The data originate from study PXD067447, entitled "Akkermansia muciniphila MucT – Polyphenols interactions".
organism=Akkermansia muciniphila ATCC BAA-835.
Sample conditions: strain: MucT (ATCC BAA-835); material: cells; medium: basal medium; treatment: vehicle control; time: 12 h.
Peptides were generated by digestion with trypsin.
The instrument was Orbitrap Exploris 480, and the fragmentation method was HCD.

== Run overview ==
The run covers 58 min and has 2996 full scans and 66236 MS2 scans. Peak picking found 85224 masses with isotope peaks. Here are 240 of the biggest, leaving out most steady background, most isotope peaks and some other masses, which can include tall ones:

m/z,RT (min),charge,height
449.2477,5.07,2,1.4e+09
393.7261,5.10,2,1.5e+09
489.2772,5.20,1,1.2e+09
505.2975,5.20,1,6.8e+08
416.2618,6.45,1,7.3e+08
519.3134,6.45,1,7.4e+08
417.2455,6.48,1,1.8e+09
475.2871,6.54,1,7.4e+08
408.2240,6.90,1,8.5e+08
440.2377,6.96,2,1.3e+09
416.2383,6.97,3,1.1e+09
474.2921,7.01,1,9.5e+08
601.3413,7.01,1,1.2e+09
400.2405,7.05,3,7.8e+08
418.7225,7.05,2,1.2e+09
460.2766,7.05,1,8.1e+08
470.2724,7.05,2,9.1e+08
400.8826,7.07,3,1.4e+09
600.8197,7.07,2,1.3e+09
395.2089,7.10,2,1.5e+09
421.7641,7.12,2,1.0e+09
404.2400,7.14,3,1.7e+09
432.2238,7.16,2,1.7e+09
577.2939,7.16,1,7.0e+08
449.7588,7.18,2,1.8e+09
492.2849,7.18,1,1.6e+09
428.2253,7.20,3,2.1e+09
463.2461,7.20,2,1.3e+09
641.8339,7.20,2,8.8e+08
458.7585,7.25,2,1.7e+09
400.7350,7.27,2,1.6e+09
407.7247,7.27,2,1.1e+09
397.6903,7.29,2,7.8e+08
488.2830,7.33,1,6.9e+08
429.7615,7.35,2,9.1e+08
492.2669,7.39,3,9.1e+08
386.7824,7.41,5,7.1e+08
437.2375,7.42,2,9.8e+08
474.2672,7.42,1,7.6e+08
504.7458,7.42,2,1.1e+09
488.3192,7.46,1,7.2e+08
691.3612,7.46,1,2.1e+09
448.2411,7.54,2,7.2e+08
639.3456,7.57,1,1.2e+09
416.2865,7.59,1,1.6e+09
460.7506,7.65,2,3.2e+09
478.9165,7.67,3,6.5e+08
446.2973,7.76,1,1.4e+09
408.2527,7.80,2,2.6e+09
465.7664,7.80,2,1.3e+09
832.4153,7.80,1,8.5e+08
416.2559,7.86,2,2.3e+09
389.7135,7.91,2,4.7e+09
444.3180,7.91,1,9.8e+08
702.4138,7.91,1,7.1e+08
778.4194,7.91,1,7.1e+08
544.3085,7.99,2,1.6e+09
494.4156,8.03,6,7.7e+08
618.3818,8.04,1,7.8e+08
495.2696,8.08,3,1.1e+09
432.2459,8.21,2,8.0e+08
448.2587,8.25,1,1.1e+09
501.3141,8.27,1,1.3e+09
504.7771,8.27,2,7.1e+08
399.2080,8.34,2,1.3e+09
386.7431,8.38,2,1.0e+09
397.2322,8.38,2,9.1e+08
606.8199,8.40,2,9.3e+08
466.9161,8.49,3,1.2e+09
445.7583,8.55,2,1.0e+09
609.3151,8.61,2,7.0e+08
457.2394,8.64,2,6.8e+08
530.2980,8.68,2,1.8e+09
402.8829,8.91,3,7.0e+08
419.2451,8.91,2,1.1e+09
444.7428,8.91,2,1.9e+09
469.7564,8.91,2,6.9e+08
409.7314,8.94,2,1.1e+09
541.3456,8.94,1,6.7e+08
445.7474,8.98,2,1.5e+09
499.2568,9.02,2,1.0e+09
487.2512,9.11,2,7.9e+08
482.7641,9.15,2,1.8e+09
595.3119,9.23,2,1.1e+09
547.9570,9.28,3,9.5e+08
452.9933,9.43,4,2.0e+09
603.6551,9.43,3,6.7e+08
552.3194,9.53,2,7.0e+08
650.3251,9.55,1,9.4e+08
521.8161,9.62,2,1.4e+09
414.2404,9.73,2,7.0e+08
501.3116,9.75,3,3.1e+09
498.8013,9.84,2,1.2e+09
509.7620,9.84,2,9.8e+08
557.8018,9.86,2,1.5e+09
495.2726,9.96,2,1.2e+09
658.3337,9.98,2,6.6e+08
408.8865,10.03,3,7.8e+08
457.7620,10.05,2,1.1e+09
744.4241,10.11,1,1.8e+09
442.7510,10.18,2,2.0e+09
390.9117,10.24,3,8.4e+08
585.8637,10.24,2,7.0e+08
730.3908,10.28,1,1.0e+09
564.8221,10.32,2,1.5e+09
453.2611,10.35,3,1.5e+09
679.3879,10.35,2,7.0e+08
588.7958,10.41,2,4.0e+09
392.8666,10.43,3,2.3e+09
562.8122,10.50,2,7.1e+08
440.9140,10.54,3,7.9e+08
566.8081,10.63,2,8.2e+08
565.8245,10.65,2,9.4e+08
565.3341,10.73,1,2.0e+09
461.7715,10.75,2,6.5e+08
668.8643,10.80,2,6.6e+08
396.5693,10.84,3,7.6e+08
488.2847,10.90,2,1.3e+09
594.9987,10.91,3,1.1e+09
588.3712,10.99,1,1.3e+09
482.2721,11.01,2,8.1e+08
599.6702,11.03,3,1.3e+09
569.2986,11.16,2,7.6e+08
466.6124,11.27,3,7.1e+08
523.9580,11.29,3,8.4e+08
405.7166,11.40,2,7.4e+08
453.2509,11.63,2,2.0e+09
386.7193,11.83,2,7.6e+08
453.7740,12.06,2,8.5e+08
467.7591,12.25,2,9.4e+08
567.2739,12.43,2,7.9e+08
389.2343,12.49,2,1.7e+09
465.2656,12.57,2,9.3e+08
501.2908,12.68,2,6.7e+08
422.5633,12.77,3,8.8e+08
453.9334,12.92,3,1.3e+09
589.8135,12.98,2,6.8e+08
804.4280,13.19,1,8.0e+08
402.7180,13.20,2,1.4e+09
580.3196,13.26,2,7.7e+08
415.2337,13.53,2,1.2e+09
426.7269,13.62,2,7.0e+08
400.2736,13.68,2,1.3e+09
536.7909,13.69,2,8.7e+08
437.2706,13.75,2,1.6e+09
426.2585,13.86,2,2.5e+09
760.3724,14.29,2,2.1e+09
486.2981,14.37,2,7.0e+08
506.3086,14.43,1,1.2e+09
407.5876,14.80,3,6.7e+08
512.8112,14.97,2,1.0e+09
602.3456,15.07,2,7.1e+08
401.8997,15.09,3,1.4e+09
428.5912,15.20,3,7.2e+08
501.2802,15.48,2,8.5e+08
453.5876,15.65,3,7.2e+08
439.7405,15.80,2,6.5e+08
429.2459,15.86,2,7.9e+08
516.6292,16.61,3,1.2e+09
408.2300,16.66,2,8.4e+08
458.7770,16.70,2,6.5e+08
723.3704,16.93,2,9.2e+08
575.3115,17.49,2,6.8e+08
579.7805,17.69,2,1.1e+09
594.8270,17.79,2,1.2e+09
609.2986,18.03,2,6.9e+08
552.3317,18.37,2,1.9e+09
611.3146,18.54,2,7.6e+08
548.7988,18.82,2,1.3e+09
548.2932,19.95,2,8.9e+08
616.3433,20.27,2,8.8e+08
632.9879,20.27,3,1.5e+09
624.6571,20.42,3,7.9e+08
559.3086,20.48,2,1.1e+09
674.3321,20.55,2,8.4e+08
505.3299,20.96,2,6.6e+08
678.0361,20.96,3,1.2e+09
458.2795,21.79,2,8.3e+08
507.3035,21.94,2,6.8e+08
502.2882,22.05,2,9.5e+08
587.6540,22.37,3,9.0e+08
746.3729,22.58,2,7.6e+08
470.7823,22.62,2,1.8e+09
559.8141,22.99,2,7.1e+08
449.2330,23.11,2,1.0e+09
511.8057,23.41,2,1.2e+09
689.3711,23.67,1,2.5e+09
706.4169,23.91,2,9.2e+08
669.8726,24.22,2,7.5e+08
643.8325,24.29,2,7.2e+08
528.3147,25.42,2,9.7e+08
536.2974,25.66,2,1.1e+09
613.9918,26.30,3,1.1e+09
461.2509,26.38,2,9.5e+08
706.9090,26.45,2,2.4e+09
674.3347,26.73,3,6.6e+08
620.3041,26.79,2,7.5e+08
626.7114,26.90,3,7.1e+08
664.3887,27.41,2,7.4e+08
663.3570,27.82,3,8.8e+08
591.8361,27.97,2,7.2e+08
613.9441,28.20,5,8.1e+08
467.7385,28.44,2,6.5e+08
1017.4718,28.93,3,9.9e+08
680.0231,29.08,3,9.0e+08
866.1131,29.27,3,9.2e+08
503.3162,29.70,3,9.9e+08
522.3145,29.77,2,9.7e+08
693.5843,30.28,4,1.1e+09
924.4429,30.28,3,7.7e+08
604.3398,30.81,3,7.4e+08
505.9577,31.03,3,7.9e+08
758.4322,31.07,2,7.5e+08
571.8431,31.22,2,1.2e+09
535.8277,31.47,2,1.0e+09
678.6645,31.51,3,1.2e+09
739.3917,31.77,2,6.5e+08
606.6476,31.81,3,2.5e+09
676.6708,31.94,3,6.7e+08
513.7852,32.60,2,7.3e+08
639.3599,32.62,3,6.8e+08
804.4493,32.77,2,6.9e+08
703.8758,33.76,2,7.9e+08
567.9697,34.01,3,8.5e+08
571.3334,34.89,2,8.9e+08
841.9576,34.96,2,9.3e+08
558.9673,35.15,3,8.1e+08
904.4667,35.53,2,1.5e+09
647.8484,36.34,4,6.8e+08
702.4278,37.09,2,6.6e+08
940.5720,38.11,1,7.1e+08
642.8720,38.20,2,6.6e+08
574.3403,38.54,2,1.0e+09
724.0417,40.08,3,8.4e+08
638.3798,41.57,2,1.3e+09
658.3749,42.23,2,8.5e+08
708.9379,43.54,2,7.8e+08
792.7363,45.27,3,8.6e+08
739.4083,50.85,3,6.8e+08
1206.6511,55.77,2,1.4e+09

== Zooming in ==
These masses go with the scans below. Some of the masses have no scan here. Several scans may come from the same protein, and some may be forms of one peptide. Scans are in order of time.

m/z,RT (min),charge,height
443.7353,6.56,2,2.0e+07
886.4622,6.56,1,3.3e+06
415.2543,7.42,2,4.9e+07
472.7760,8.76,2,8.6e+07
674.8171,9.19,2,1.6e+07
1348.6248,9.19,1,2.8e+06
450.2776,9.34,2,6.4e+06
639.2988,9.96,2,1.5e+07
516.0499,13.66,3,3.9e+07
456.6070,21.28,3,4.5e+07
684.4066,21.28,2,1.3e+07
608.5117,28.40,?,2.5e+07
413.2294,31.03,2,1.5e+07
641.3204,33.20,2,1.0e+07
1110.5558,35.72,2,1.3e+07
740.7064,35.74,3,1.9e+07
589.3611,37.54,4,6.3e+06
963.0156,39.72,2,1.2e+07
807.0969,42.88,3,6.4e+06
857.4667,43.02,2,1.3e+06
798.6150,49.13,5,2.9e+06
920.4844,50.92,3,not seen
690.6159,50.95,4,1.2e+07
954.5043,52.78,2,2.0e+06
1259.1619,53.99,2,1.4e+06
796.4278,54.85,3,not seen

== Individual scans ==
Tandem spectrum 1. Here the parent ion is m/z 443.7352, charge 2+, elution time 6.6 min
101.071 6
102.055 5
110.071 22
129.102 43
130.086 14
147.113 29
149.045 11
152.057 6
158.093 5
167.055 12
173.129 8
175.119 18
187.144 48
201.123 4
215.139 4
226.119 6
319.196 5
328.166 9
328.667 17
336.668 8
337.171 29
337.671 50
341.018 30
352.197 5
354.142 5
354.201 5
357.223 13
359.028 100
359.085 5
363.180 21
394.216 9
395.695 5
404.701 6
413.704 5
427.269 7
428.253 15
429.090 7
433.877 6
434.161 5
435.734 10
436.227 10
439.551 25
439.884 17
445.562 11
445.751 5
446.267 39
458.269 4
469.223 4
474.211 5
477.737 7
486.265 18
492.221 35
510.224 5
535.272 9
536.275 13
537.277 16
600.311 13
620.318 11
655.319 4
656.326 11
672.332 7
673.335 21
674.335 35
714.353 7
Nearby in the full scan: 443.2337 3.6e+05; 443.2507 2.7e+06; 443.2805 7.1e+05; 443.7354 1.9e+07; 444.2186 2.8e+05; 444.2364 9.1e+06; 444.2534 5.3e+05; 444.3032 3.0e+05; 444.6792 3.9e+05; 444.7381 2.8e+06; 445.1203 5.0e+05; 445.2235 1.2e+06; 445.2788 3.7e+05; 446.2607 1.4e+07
What it could be:
  TLHTDATK (98%)
From: Polyprenyl synthetase (Amuc_1597, B2ULN0)
Fragment annotation:
110.071 immonium H
129.102 y1-H2O
130.086 y1-NH3
147.113 y1
187.144 a2
215.139 b2
319.196 y3
336.668 y6^2
352.197 b3
535.272 y5
672.332 y6

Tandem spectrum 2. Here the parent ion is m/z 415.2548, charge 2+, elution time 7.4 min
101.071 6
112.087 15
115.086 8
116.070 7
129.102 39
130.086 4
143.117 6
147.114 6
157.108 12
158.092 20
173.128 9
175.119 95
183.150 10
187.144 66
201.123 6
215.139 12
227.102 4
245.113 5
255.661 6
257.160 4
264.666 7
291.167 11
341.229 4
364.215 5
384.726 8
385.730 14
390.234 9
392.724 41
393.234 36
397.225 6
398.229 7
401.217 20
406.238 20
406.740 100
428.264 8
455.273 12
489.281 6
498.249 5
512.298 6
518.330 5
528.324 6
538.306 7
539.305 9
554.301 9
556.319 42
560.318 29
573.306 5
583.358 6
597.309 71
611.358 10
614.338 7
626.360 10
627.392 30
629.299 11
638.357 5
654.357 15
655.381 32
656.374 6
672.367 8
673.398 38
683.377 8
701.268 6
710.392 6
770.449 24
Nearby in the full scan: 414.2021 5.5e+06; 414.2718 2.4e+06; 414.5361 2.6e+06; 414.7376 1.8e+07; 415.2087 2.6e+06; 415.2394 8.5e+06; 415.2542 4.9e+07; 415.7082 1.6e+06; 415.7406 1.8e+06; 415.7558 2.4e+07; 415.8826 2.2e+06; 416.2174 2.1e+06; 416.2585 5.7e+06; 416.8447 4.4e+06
What it could be:
  RLANTVR (99%)
From: Polyprenyl synthetase (Amuc_1597, B2ULN0)
Fragment annotation:
112.087 immonium R-NH3
157.108 y1-H2O
158.092 y1-NH3
175.119 y1
257.160 y2-NH3
341.229 b3
406.740 prec-NH3^2
455.273 b4
489.281 y4
528.324 a5
538.306 b5-H2O
556.319 b5
560.318 y5
627.392 a6
638.357 b6-NH3
655.381 b6
656.374 y6-NH3
673.398 y6
Likely co-fragmented peptide: TIGRPER, charge 2, m/z 414.74; its peaks: b2 215.139, y3 401.217, b4 428.264, y5 614.338, b6 654.357

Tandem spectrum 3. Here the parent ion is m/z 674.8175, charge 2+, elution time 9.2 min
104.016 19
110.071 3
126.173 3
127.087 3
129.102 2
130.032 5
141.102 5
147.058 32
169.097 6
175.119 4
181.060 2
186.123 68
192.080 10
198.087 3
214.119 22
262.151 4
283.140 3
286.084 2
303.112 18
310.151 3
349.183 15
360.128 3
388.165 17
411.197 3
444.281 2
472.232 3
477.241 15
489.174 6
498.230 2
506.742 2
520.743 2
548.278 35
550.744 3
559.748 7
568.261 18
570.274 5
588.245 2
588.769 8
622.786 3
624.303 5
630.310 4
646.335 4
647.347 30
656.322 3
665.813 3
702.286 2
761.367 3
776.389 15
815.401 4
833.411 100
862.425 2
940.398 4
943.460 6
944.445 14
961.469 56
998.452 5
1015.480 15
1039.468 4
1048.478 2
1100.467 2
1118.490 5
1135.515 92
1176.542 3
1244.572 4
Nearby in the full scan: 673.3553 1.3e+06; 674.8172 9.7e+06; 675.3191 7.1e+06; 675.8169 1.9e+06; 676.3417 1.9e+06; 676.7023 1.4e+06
What it could be:
  NVC[+71.0371]QGEVAQSSR (90%)
From: Polyprenyl synthetase (Amuc_1597, B2ULN0)
Fragment annotation:
175.119 y1
186.123 a2
214.119 b2
262.151 y2
303.112 internal C[+71.0371]Q
349.183 y3
388.165 b3
472.232 y9-H2O^2
477.241 y4
489.174 internal C[+71.0371]QGE
548.278 y5
559.748 y10-NH3^2
568.261 y10^2
647.347 y6
665.813 prec-H2O^2
702.286 b6
776.389 y7
815.401 y8-H2O
833.411 y8
943.460 y9-H2O
944.445 y9-NH3
961.469 y9
1118.490 y10-NH3
1135.515 y10

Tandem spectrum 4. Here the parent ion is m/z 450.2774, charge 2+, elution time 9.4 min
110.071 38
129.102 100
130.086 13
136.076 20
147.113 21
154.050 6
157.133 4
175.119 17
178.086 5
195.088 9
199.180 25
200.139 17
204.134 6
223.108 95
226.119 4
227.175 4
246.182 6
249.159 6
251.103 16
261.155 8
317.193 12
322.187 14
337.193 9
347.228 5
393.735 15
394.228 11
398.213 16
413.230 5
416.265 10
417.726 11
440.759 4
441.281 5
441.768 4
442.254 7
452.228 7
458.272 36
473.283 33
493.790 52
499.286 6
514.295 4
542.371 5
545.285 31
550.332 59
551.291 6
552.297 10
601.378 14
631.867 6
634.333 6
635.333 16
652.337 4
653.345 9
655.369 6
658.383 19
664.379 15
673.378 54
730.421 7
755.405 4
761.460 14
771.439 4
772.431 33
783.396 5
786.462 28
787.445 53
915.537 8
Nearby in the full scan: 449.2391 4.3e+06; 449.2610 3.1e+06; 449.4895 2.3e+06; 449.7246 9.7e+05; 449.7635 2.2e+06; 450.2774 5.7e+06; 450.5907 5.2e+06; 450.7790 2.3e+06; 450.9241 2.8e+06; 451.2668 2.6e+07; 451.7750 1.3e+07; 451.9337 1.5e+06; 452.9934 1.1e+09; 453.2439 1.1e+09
What it could be:
  ILKFHGGK (99%)
From: Glycosyltransferase RgtA/B/C/D-like domain-containing protein (Amuc_0313, B2UMU9)
Fragment annotation:
110.071 immonium H
129.102 y1-H2O
130.086 y1-NH3
147.113 y1
199.180 a2
204.134 y2
227.175 b2
261.155 y3
337.193 y6^2
393.735 y7^2
398.213 y4
413.230 internal KFH
441.768 prec-NH3^2
545.285 y5
673.378 y6
786.462 y7
Likely co-fragmented peptide: SYLAKGEKGVAAR, charge 3, m/z 450.59; its peaks: y1 175.119, b2 251.103, y3 317.193, y4 416.265, y5 473.283, y6 601.378, y7 730.421, y8 787.445, y9 915.537

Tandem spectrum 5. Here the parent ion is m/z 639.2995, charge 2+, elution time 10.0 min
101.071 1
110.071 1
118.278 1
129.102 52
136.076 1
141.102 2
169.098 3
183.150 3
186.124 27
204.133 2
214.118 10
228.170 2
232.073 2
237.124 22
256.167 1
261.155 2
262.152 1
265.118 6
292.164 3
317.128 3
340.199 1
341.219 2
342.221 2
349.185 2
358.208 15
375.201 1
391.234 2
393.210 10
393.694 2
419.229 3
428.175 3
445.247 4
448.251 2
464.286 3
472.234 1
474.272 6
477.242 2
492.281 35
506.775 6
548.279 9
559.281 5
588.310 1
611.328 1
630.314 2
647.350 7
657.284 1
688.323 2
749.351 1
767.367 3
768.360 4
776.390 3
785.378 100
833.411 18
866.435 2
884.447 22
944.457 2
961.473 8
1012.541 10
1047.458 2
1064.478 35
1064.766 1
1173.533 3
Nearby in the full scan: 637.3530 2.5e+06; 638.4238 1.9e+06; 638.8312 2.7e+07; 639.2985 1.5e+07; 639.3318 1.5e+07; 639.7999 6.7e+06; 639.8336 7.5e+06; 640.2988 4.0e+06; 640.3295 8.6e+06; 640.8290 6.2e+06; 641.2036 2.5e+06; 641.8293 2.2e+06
Against scan 3, this peptide measures about 71.04 Da lighter. Recurring here: that scan's y2, y3, y4, y5, y6, y7, y8 and y9. Shifted by that mass: that scan's b3 to 317.128, y10 to 1064.478.
What it could be:
  NVCQGEVAQSSR (99%)
From: Polyprenyl synthetase (Amuc_1597, B2ULN0)
Fragment annotation:
101.071 immonium Q
186.124 a2
214.118 b2
262.152 y2
317.128 b3
349.185 y3
472.234 y9-H2O^2
477.242 y4
548.279 y5
630.314 y6-NH3
647.350 y6
776.390 y7
833.411 y8
961.473 y9
1047.458 y10-NH3
1064.478 y10
Likely co-fragmented peptide: TYKVPENSPGGK, charge 2, m/z 638.83; its peaks: y2 204.133, y3 261.155, b2 265.118, y4 358.208, b4 492.281, y6 559.281, y7 688.323, y8 785.378, y9 884.447, y10 1012.541

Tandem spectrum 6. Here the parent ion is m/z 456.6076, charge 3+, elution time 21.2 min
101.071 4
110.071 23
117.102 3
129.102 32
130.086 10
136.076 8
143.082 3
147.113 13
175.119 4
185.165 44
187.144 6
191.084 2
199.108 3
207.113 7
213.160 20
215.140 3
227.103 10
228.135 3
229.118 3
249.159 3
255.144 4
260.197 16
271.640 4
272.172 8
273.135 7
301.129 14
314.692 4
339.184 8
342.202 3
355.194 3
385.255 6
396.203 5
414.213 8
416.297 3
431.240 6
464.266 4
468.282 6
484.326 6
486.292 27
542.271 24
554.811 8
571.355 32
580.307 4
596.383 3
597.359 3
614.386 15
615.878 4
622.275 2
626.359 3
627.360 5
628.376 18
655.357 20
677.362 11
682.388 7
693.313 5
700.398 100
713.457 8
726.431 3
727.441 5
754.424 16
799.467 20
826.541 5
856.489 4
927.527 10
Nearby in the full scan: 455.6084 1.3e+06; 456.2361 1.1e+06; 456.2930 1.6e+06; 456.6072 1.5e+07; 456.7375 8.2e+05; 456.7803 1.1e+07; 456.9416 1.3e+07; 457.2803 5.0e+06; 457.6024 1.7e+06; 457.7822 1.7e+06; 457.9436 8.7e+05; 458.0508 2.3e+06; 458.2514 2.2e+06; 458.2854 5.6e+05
What it could be:
  HYLQLVKPELK (99%)
From: Polyprenyl synthetase (Amuc_1597, B2ULN0)
Fragment annotation:
101.071 immonium Q
110.071 immonium H
129.102 y1-H2O
130.086 y1-NH3
136.076 immonium Y
147.113 y1
260.197 y2
271.640 b4^2
273.135 a2
301.129 b2
396.203 b3-H2O
414.213 b3
468.282 y4-H2O
486.292 y4
542.271 b4
554.811 b9^2
597.359 y5-NH3
614.386 y5
615.878 y10^2
627.360 a5
655.357 b5
713.457 y6
726.431 a6
754.424 b6
826.541 y7
Likely co-fragmented peptide: IVESVLPR, charge 2, m/z 456.78; its peaks: y1 175.119, b2 213.160, y2 272.172, b3 342.202, y3 385.255, y4 484.326, y5 571.355, y6 700.398, y7 799.467

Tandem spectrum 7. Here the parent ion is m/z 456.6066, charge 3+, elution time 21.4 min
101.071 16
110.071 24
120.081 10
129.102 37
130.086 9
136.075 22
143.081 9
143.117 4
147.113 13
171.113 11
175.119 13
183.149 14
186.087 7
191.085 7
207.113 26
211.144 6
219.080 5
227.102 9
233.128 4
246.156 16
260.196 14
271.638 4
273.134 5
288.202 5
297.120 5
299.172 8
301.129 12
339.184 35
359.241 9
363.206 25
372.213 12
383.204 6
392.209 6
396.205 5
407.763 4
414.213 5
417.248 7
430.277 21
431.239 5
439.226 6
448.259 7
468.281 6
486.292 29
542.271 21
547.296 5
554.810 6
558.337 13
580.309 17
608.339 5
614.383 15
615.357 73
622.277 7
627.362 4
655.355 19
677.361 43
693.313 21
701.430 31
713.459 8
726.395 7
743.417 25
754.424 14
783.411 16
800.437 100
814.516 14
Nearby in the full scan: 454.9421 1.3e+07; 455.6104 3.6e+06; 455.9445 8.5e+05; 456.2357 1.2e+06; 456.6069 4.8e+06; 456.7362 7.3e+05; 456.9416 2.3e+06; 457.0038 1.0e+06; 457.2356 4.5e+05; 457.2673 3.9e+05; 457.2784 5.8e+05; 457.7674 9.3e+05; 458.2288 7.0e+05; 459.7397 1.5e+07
Same precursor as scan 6 and at about the same time. The peaks in common include scan 6's b5, b6, b9^2, y1, y2, y4, y5 and y6.
What it could be:
  HYLQLVKPELK (99%)
From: Polyprenyl synthetase (Amuc_1597, B2ULN0)
Fragment annotation:
101.071 immonium Q
110.071 immonium H
129.102 y1-H2O
130.086 y1-NH3
136.075 immonium Y
147.113 y1
260.196 y2
271.638 b4^2
273.134 a2
301.129 b2
372.213 y3-NH3
396.205 b3-H2O
414.213 b3
468.281 y4-H2O
486.292 y4
542.271 b4
554.810 b9^2
614.383 y5
627.362 a5
655.355 b5
713.459 y6
754.424 b6

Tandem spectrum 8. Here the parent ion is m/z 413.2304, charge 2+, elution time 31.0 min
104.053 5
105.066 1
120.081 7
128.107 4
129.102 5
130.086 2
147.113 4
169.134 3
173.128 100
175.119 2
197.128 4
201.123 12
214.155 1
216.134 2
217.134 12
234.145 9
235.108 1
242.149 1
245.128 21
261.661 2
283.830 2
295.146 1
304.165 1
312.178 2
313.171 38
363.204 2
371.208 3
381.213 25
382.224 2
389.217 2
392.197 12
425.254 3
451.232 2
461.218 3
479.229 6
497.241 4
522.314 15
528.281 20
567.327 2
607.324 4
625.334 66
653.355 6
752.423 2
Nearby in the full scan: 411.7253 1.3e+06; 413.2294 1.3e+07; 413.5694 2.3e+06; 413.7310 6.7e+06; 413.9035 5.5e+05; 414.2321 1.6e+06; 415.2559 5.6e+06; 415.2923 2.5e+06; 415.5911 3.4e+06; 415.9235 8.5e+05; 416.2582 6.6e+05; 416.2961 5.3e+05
What it could be:
  SIPFFSK (99%)
From: Polyprenyl synthetase (Amuc_1597, B2ULN0)
Fragment annotation:
120.081 immonium F
129.102 y1-H2O
130.086 y1-NH3
147.113 y1
173.128 a2
201.123 b2
216.134 y2-H2O
217.134 internal PF-CO
234.145 y2
235.108 internal FS
245.128 internal PF
295.146 internal FF
304.165 y5-H2O^2
313.171 y5^2
363.204 y3-H2O
381.213 y3
392.197 internal PFF
479.229 internal PFFS
528.281 y4
607.324 y5-H2O
625.334 y5
Likely co-fragmented peptide: QLFPVMPLHR, charge 3, m/z 413.24; its peaks: y1 175.119, b2 242.149, y2 312.178, b3 389.217, y4 522.314, y5 653.355, y6 752.423

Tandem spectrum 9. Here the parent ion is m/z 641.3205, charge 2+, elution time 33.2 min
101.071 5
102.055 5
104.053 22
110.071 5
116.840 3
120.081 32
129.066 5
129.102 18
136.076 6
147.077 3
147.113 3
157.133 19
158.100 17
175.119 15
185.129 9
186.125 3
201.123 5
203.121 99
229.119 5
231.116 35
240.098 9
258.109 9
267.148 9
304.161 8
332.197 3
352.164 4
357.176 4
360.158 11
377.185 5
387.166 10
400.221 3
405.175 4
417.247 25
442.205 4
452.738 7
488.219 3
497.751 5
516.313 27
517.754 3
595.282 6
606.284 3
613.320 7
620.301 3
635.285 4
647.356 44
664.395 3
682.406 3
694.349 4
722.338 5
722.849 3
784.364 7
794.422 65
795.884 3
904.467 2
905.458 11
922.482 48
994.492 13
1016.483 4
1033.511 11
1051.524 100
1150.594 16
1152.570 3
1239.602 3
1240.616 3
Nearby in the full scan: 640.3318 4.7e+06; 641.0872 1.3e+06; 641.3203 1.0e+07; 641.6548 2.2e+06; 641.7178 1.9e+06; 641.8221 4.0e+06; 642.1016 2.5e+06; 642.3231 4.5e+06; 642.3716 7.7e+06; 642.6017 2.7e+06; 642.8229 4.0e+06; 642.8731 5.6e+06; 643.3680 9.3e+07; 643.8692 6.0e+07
What it could be:
  MVEQFMVLER (99%)
From: Glycosyltransferase RgtA/B/C/D-like domain-containing protein (Amuc_0313, B2UMU9)
Fragment annotation:
101.071 immonium Q
102.055 immonium E
104.053 immonium M
120.081 immonium F
175.119 y1
201.123 internal VE-CO
203.121 a2
229.119 internal VE
231.116 b2
240.098 internal EQ-H2O
258.109 internal EQ
304.161 y2
357.176 internal VEQ
360.158 b3
387.166 internal EQF-H2O
400.221 y3-NH3
405.175 internal EQF
417.247 y3
452.738 y7-H2O^2
488.219 b4
516.313 y4
517.754 y8-NH3^2
635.285 b5
647.356 y5
794.422 y6
904.467 y7-H2O
905.458 y7-NH3
922.482 y7
1033.511 y8-H2O
1051.524 y8
1150.594 y9

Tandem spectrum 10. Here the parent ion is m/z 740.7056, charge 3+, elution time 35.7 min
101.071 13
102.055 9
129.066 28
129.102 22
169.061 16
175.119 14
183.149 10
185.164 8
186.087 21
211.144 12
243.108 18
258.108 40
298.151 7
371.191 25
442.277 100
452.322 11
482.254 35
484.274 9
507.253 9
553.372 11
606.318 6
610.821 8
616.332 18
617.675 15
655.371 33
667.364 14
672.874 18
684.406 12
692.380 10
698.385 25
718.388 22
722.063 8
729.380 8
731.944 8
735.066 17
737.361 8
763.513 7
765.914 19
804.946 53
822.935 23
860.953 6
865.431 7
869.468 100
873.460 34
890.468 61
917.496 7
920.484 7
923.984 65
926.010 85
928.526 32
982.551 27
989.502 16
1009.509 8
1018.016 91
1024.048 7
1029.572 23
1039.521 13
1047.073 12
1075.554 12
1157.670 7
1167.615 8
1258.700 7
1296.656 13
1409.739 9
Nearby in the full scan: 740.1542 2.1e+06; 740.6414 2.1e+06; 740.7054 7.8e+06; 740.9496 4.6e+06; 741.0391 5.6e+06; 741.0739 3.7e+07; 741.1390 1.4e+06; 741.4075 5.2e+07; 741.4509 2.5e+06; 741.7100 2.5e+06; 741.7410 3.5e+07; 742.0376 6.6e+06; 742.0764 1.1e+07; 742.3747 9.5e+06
What it could be:
  GQGMTTNWLRPIQMVSGSTR (99%)
From: Glycosyltransferase RgtA/B/C/D-like domain-containing protein (Amuc_0313, B2UMU9)
Fragment annotation:
101.071 immonium Q
169.061 b2-NH3
175.119 y1
186.087 b2
243.108 b3
507.253 y5
606.318 y6
616.332 y11^2
672.874 y12^2
737.361 y7
765.914 y13^2
822.935 y14^2
873.460 y15^2
923.984 y16^2
989.502 y17^2
1009.509 y18-NH3^2
1018.016 y18^2
1075.554 y10
Likely co-fragmented peptide: GAELLEKFLKEYRSDPVAR, charge 3, m/z 741.07; its peaks: b2 129.066, b3 258.108, b4 371.191, y4 442.277, b5 484.274, b11 1258.700

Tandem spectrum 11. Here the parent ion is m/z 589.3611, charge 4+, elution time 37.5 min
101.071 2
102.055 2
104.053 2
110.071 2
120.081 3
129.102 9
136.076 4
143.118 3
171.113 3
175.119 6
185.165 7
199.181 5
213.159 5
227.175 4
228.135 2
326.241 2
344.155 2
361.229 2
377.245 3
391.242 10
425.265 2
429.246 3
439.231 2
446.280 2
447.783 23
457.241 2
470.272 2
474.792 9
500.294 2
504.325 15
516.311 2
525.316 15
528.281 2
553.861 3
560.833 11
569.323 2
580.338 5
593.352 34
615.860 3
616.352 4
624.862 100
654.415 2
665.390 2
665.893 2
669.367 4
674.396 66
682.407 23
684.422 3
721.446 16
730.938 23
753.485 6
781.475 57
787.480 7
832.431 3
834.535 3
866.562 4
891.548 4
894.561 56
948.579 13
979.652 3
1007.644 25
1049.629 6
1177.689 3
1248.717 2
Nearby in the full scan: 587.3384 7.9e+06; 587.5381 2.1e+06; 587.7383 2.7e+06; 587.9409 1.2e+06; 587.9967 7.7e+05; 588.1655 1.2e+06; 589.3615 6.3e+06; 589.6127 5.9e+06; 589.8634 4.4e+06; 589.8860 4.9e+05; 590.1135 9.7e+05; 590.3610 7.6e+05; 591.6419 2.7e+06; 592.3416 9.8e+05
What it could be:
  MLRPALVLLVAGATGGIKPAHIR (99%)
From: Polyprenyl synthetase (Amuc_1597, B2ULN0)
Fragment annotation:
104.053 immonium M
110.071 immonium H
143.118 internal VA-CO
171.113 internal VA
175.119 y1
185.165 internal LV-CO
199.181 internal LL-CO
213.159 internal LV
227.175 internal LL
228.135 internal VAG
326.241 internal LVL
361.229 y6^2
391.242 b7^2
425.265 y3
446.280 y8^2
447.783 b8^2
474.792 y9^2
504.325 b9^2
516.311 y10-H2O^2
525.316 y10^2
553.861 b10^2
560.833 y11^2
569.323 b5
580.338 y12-H2O^2
593.352 y5
615.860 y13-H2O^2
616.352 y13-NH3^2
624.862 y13^2
654.415 a6
674.396 y14^2
682.407 b6
721.446 y6
730.938 y15^2
753.485 a7
781.475 b7
787.480 y16^2
834.535 y7
866.562 a8
891.548 y8
894.561 b8
948.579 y9
979.652 a9
1007.644 b9
1049.629 y10
1177.689 y12
1248.717 y13

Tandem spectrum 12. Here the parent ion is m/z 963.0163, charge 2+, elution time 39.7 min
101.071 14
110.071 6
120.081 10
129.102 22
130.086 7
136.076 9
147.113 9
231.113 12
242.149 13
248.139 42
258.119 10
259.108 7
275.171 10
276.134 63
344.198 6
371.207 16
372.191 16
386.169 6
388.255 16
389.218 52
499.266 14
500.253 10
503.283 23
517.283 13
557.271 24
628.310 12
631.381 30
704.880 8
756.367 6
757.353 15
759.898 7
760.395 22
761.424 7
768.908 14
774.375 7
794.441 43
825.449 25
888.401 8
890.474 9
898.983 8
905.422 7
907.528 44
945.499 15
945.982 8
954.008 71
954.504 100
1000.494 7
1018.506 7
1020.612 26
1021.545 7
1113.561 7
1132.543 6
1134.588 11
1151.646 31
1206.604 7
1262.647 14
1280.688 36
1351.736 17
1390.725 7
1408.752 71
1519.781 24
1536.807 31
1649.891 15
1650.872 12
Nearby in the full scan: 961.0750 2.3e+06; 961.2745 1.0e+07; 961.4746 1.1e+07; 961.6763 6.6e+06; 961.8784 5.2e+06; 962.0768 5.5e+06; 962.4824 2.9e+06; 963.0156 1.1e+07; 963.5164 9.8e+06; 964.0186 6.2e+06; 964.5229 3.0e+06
What it could be:
  QFIQGAEMILYKDLQK (99%)
From: Glycosyltransferase RgtA/B/C/D-like domain-containing protein (Amuc_0313, B2UMU9)
Fragment annotation:
101.071 a1
120.081 immonium F
129.102 y1-H2O
130.086 y1-NH3
136.076 immonium Y
147.113 y1
242.149 internal IQ
248.139 a2
259.108 b2-NH3
275.171 y2
276.134 b2
371.207 b3-H2O
372.191 b3-NH3
386.169 internal QGAE
388.255 y3
389.218 b3
499.266 b4-H2O
500.253 b4-NH3
503.283 y4
517.283 b4
557.271 b5-NH3
628.310 b6-NH3
631.381 y5
704.880 y12^2
756.367 b7-H2O
757.353 b7-NH3
759.898 y13-H2O^2
760.395 b13-H2O^2
768.908 y13^2
774.375 b7
794.441 y6
825.449 y14^2
888.401 b8-NH3
890.474 y15-NH3^2
898.983 y15^2
905.422 b8
907.528 y7
954.008 prec-H2O^2
954.504 prec-NH3^2
1000.494 b9-H2O
1018.506 b9
1020.612 y8
1151.646 y9
1280.688 y10
1351.736 y11
1390.725 y12-H2O
1408.752 y12
1519.781 b13-H2O
1536.807 y13
1649.891 y14
1650.872 b14

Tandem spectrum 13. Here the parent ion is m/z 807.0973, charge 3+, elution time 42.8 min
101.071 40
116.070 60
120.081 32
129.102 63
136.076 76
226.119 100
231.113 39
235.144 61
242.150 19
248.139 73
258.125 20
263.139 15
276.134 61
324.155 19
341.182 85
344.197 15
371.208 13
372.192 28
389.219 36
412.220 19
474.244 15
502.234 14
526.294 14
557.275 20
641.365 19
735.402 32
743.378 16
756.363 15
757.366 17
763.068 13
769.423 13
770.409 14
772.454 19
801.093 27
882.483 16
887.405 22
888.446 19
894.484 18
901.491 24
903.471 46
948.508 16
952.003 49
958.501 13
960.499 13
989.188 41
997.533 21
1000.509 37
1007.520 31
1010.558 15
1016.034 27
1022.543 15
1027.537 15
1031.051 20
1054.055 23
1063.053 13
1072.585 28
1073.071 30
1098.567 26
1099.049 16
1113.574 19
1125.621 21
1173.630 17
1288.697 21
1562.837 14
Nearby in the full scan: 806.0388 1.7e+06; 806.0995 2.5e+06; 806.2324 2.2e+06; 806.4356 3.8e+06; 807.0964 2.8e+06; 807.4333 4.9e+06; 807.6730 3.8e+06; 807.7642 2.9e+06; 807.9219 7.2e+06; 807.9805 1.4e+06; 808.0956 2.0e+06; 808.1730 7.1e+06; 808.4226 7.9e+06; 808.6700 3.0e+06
Relative to scan 12, this peptide measures about 494.25 Da heavier. The peaks in common include that scan's b2 and b3. Shifted by that mass: that scan's y1 to 641.365 (y6 here), y2 to 769.423 (y7 here), y4 to 997.533 (y9 here), y5 to 1125.621 (y10 here), y6 to 1288.697 (y11 here).
What it could be:
  QFIQGAEMILYKDLQKTAPQP (99%)
From: Glycosyltransferase RgtA/B/C/D-like domain-containing protein (Amuc_0313, B2UMU9)
Fragment annotation:
101.071 a1
116.070 y1
120.081 immonium F
136.076 immonium Y
226.119 y2-H2O
242.150 internal IQ
248.139 a2
258.125 b2-H2O
276.134 b2
324.155 y3-NH3
341.182 y3
371.208 b3-H2O
372.192 b3-NH3
389.219 b3
412.220 y4
557.275 b5-NH3
641.365 y6
756.363 b7-H2O
769.423 y7
801.093 prec-H2O^3
887.405 b8-H2O
952.003 y17^2
997.533 y9
1007.520 y18-NH3^2
1016.034 y18^2
1031.051 b18-H2O^2
1072.585 y19^2
1113.574 b10-H2O
1125.621 y10
1288.697 y11

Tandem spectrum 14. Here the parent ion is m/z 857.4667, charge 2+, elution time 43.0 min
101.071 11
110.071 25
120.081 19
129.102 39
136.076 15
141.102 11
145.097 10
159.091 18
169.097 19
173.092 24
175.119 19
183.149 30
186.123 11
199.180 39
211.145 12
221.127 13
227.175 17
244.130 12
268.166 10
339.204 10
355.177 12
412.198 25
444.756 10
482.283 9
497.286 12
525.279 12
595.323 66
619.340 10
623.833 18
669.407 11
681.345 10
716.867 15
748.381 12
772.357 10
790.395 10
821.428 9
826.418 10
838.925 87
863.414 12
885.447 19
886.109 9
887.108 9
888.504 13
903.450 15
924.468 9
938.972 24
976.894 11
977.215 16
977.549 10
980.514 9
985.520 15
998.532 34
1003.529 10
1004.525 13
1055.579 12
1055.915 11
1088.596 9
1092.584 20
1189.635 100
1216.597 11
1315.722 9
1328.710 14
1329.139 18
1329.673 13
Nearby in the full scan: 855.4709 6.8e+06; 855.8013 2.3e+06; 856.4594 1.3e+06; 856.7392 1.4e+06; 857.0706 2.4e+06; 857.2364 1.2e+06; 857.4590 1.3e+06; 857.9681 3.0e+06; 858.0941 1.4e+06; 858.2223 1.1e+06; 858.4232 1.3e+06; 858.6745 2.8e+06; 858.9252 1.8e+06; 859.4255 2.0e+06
What it could be:
  GIPAWPPYYPLGLNR (90%)
From: Glycosyltransferase RgtA/B/C/D-like domain-containing protein (Amuc_0313, B2UMU9)
Fragment annotation:
136.076 immonium Y
159.091 immonium W
175.119 y1
268.166 b3
339.204 b4
355.177 internal PAW
497.286 a5
525.279 b5
595.323 y10^2
669.407 y6
1092.584 y9
1189.635 y10

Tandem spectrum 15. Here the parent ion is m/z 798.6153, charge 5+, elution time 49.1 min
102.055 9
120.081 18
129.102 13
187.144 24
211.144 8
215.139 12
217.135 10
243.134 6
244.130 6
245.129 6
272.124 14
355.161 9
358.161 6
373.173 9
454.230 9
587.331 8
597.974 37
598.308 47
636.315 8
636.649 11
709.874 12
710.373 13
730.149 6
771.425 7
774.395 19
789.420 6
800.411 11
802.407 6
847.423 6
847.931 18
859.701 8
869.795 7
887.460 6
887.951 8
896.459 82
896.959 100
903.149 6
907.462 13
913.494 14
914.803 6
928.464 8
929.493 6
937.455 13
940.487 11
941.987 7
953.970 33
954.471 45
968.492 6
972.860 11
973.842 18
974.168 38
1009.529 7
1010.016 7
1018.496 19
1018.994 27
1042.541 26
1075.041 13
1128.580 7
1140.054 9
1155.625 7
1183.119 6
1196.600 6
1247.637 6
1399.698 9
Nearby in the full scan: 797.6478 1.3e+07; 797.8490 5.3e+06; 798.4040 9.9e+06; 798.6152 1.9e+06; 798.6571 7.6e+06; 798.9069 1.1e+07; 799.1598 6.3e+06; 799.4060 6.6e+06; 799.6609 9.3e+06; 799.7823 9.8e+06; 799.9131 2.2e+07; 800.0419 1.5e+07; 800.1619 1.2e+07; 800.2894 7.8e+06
What it could be:
  TISSSYGEFTPLVLEGTVLFQTKDKNPVYIFDHSR (60%)
From: Glycosyltransferase RgtA/B/C/D-like domain-containing protein (Amuc_0313, B2UMU9), if the peptide is right
Fragment annotation:
102.055 immonium E
120.081 immonium F
187.144 a2
215.139 b2
245.129 y2-NH3
774.395 y6
869.795 y22^3
914.803 b25^3
937.455 y7
972.860 y25^3
1018.496 y8-H2O
1183.119 y20^2
1247.637 y10

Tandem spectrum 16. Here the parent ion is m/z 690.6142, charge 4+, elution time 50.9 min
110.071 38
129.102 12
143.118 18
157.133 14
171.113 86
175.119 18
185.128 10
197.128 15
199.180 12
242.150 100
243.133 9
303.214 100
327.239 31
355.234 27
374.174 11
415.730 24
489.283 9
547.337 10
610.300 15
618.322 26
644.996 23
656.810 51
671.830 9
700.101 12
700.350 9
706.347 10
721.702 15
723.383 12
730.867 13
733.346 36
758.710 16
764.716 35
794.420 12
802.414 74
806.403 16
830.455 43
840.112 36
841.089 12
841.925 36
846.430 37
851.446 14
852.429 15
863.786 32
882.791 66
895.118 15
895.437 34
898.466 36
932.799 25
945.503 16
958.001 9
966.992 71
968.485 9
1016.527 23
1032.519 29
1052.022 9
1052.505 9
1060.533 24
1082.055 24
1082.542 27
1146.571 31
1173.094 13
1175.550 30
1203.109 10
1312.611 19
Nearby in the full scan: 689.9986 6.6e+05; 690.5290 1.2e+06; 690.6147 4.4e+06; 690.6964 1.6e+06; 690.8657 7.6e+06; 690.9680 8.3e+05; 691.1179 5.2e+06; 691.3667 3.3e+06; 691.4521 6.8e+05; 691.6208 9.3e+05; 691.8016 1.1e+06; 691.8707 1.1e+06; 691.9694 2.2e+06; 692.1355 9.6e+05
What it could be:
  LGALLEMVHLASLVHDDVIDEADKR (99%)
From: Polyprenyl synthetase (Amuc_1597, B2ULN0)
Fragment annotation:
110.071 immonium H
143.118 a2
157.133 internal AL-CO
171.113 b2
175.119 y1
185.128 internal AL
242.150 b3
243.133 internal LE
303.214 y2
327.239 a4
355.234 b4
374.174 internal LEM
489.283 y4
618.322 y5
644.996 y17^3
656.810 y11^2
706.347 y12^2
721.702 y19^3
733.346 y6
764.716 y20^3
802.414 y21^3
806.403 y14^2
840.112 y22^3
841.925 y15^2
846.430 y7
863.786 y23^3
882.791 y24^3
898.466 y16^2
945.503 y8
958.001 y17-H2O^2
966.992 y17^2
1016.527 y18^2
1060.533 y9
1082.055 y19^2
1146.571 y20^2
1175.550 y10
1203.109 y21^2
1312.611 y11

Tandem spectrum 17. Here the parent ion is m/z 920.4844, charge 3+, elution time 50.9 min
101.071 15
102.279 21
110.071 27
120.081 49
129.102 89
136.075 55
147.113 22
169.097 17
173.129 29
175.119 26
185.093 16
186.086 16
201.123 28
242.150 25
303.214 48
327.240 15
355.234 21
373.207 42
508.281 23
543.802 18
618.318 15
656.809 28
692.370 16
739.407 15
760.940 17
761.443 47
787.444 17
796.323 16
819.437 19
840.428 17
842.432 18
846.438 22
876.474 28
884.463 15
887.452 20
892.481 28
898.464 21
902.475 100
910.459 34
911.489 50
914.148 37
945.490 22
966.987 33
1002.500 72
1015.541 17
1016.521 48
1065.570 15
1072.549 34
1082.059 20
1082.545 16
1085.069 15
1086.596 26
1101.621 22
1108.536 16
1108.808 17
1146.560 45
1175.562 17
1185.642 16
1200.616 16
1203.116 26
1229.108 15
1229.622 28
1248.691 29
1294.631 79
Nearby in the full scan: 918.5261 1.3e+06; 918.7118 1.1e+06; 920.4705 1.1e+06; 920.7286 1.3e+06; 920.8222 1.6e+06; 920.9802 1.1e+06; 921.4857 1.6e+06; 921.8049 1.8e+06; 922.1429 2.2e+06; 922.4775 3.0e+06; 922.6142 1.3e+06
The same neutral mass as scan 16, in a different charge state and at about the same time. Recurring here: scan 16's y10, y11^2, y16^2, y17^2, y18^2, y19^2, y20^2 and y21^2.
What it could be:
  LGALLEMVHLASLVHDDVIDEADKR (99%)
From: Polyprenyl synthetase (Amuc_1597, B2ULN0)
Fragment annotation:
110.071 immonium H
175.119 y1
242.150 b3
303.214 y2
327.240 a4
355.234 b4
618.318 y5
656.809 y11^2
846.438 y7
898.464 y16^2
945.490 y8
966.987 y17^2
1016.521 y18^2
1082.059 y19^2
1146.560 y20^2
1175.562 y10
1203.116 y21^2
1229.108 b23^2

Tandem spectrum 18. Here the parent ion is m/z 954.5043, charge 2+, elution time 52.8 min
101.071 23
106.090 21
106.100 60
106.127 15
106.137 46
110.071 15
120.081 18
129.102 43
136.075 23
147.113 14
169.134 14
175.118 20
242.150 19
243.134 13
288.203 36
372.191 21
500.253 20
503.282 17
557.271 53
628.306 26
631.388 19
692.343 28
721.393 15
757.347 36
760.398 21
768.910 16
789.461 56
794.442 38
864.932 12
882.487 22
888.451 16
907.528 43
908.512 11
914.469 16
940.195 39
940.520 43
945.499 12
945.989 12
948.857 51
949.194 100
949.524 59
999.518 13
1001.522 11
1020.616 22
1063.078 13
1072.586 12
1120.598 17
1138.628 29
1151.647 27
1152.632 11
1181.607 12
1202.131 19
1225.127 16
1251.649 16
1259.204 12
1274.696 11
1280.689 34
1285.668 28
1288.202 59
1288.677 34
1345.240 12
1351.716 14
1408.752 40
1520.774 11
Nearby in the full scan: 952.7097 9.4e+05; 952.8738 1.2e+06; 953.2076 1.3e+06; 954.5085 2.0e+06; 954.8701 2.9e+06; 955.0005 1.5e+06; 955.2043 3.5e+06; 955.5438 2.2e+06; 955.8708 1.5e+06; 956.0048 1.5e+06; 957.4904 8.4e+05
Relative to scan 12, the neutral mass is about 17.02 Da lighter. Shared peaks include scan 12's y6, y7, y8, y9, y10, y11, y12 and y13^2. Moved by the same mass: scan 12's b3 to 372.191, b4 to 500.253, b7 to 757.347.
What it could be:
  [-17.0265]-QFIQGAEMILYKDLQK (99%)
From: Glycosyltransferase RgtA/B/C/D-like domain-containing protein (Amuc_0313, B2UMU9)
Fragment annotation:
101.071 immonium Q
120.081 immonium F
129.102 y1-H2O
136.075 immonium Y
147.113 y1
372.191 b3
500.253 b4
503.282 y4
557.271 b5
628.306 b6
631.388 y5
757.347 b7
760.398 y13-NH3^2
768.910 y13^2
794.442 y6
907.528 y7
945.499 prec-H2O^2
945.989 prec-NH3^2
1020.616 y8
1151.647 y9
1280.689 y10
1351.716 y11
1408.752 y12
1520.774 b13

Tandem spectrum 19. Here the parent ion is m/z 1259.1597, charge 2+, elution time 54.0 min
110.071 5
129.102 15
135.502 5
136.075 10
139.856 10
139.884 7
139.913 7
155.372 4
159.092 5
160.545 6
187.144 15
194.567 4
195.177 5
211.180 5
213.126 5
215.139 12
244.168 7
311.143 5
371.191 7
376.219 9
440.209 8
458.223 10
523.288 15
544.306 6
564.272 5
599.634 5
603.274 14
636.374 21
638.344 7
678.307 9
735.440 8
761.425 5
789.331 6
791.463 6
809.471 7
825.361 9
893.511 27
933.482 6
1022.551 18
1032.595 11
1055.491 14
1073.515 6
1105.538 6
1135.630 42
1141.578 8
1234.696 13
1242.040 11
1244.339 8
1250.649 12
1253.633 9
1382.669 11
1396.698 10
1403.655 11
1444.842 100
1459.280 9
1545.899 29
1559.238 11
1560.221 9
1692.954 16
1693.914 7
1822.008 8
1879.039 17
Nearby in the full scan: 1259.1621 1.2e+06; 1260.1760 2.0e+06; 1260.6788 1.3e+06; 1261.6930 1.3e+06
What it could be:
  TISSSYGEFTPLVLEGTVLFQTK (99%)
From: Glycosyltransferase RgtA/B/C/D-like domain-containing protein (Amuc_0313, B2UMU9)
Fragment annotation:
129.102 y1-H2O
136.075 immonium Y
187.144 a2
215.139 b2
371.191 b4-H2O
376.219 y3
458.223 b5-H2O
523.288 y4
636.374 y5
678.307 b7-H2O
735.440 y6
825.361 b8
893.511 y8
1022.551 y9
1135.630 y10
1234.696 y11
1250.649 prec-NH3^2
1382.669 b13
1444.842 y13
1545.899 y14
1692.954 y15
1822.008 y16
1879.039 y17

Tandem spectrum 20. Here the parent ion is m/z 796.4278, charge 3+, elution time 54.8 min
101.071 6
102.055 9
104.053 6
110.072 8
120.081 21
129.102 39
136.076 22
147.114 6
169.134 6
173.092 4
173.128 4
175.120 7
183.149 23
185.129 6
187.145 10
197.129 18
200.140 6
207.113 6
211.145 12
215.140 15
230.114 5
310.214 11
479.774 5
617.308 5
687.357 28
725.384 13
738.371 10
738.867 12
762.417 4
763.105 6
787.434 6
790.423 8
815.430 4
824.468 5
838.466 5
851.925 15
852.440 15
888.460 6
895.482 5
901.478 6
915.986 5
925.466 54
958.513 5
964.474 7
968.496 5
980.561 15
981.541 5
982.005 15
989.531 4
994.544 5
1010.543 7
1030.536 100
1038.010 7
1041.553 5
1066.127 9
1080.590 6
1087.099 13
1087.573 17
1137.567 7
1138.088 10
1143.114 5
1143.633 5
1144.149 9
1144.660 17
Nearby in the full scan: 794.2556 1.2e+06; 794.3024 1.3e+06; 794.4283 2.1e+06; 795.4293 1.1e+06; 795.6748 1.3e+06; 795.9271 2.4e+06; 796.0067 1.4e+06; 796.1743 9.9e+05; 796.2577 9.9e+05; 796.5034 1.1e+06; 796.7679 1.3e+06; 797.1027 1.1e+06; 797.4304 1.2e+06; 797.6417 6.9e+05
What it could be:
  LTLPIFNLLECGDRNVEATLR (90%)
From: Polyprenyl synthetase (Amuc_1597, B2ULN0)
Fragment annotation:
102.055 immonium E
120.081 immonium F
175.120 y1
187.145 a2
197.129 b2-H2O
215.140 b2
310.214 b3-H2O
479.774 y8^2
617.308 y11^2
687.357 y18^3
738.371 y13^2
738.867 y13^2 isotope
790.423 prec-H2O^3
851.925 y15^2
925.466 y16^2
982.005 y17^2
1030.536 y18^2
1041.553 b19-H2O^2

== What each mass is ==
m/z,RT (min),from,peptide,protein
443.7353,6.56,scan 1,TLHTDATK,Polyprenyl synthetase (B2ULN0)
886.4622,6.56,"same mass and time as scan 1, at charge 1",TLHTDATK,Polyprenyl synthetase (B2ULN0)
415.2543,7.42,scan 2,RLANTVR,Polyprenyl synthetase (B2ULN0)
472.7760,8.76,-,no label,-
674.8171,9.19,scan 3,NVC[+71.0371]QGEVAQSSR,Polyprenyl synthetase (B2ULN0)
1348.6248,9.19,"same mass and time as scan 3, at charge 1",NVC[+71.0371]QGEVAQSSR,Polyprenyl synthetase (B2ULN0)
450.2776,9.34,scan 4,ILKFHGGK,Glycosyltransferase RgtA/B/C/D-like domain-containing protein (B2UMU9)
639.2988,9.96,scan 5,NVCQGEVAQSSR,Polyprenyl synthetase (B2ULN0)
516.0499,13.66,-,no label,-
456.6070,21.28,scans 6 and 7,HYLQLVKPELK,Polyprenyl synthetase (B2ULN0)
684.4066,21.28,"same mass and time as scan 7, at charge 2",HYLQLVKPELK,Polyprenyl synthetase (B2ULN0)
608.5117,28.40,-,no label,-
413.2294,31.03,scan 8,SIPFFSK,Polyprenyl synthetase (B2ULN0)
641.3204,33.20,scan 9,MVEQFMVLER,Glycosyltransferase RgtA/B/C/D-like domain-containing protein (B2UMU9)
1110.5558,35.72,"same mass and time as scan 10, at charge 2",GQGMTTNWLRPIQMVSGSTR,Glycosyltransferase RgtA/B/C/D-like domain-containing protein (B2UMU9)
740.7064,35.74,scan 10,GQGMTTNWLRPIQMVSGSTR,Glycosyltransferase RgtA/B/C/D-like domain-containing protein (B2UMU9)
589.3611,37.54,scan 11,MLRPALVLLVAGATGGIKPAHIR,Polyprenyl synthetase (B2ULN0)
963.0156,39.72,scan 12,QFIQGAEMILYKDLQK,Glycosyltransferase RgtA/B/C/D-like domain-containing protein (B2UMU9)
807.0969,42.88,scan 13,QFIQGAEMILYKDLQKTAPQP,Glycosyltransferase RgtA/B/C/D-like domain-containing protein (B2UMU9)
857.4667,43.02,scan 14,GIPAWPPYYPLGLNR,Glycosyltransferase RgtA/B/C/D-like domain-containing protein (B2UMU9)
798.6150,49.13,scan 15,TISSSYGEFTPLVLEGTVLFQTKDKNPVYIFDHSR (uncertain),"Glycosyltransferase RgtA/B/C/D-like domain-containing protein (B2UMU9), if the peptide is right"
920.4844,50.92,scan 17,LGALLEMVHLASLVHDDVIDEADKR,Polyprenyl synthetase (B2ULN0)
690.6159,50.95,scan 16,LGALLEMVHLASLVHDDVIDEADKR,Polyprenyl synthetase (B2ULN0)
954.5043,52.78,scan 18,[-17.0265]-QFIQGAEMILYKDLQK,Glycosyltransferase RgtA/B/C/D-like domain-containing protein (B2UMU9)
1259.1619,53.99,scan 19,TISSSYGEFTPLVLEGTVLFQTK,Glycosyltransferase RgtA/B/C/D-like domain-containing protein (B2UMU9)
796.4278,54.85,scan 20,LTLPIFNLLECGDRNVEATLR,Polyprenyl synthetase (B2ULN0)

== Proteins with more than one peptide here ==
- Scans 1, 2, 3, 5, 6, 7, 8, 11, 16, 17 and 20: 8 peptides of Polyprenyl synthetase (Amuc_1597, B2ULN0). These scans cover residues 2-8, 14-24, 55-102, 143-161, 235-242 and 245-265 of its 336 residues.
- Scans 4, 9, 10, 12, 13, 14, 18 and 19: 7 peptides of Glycosyltransferase RgtA/B/C/D-like domain-containing protein (Amuc_0313, B2UMU9). These scans cover residues 52-71, 472-486, 520-537, 555-577 and 605-625 of its 625 residues. Scan 15 may belong here too.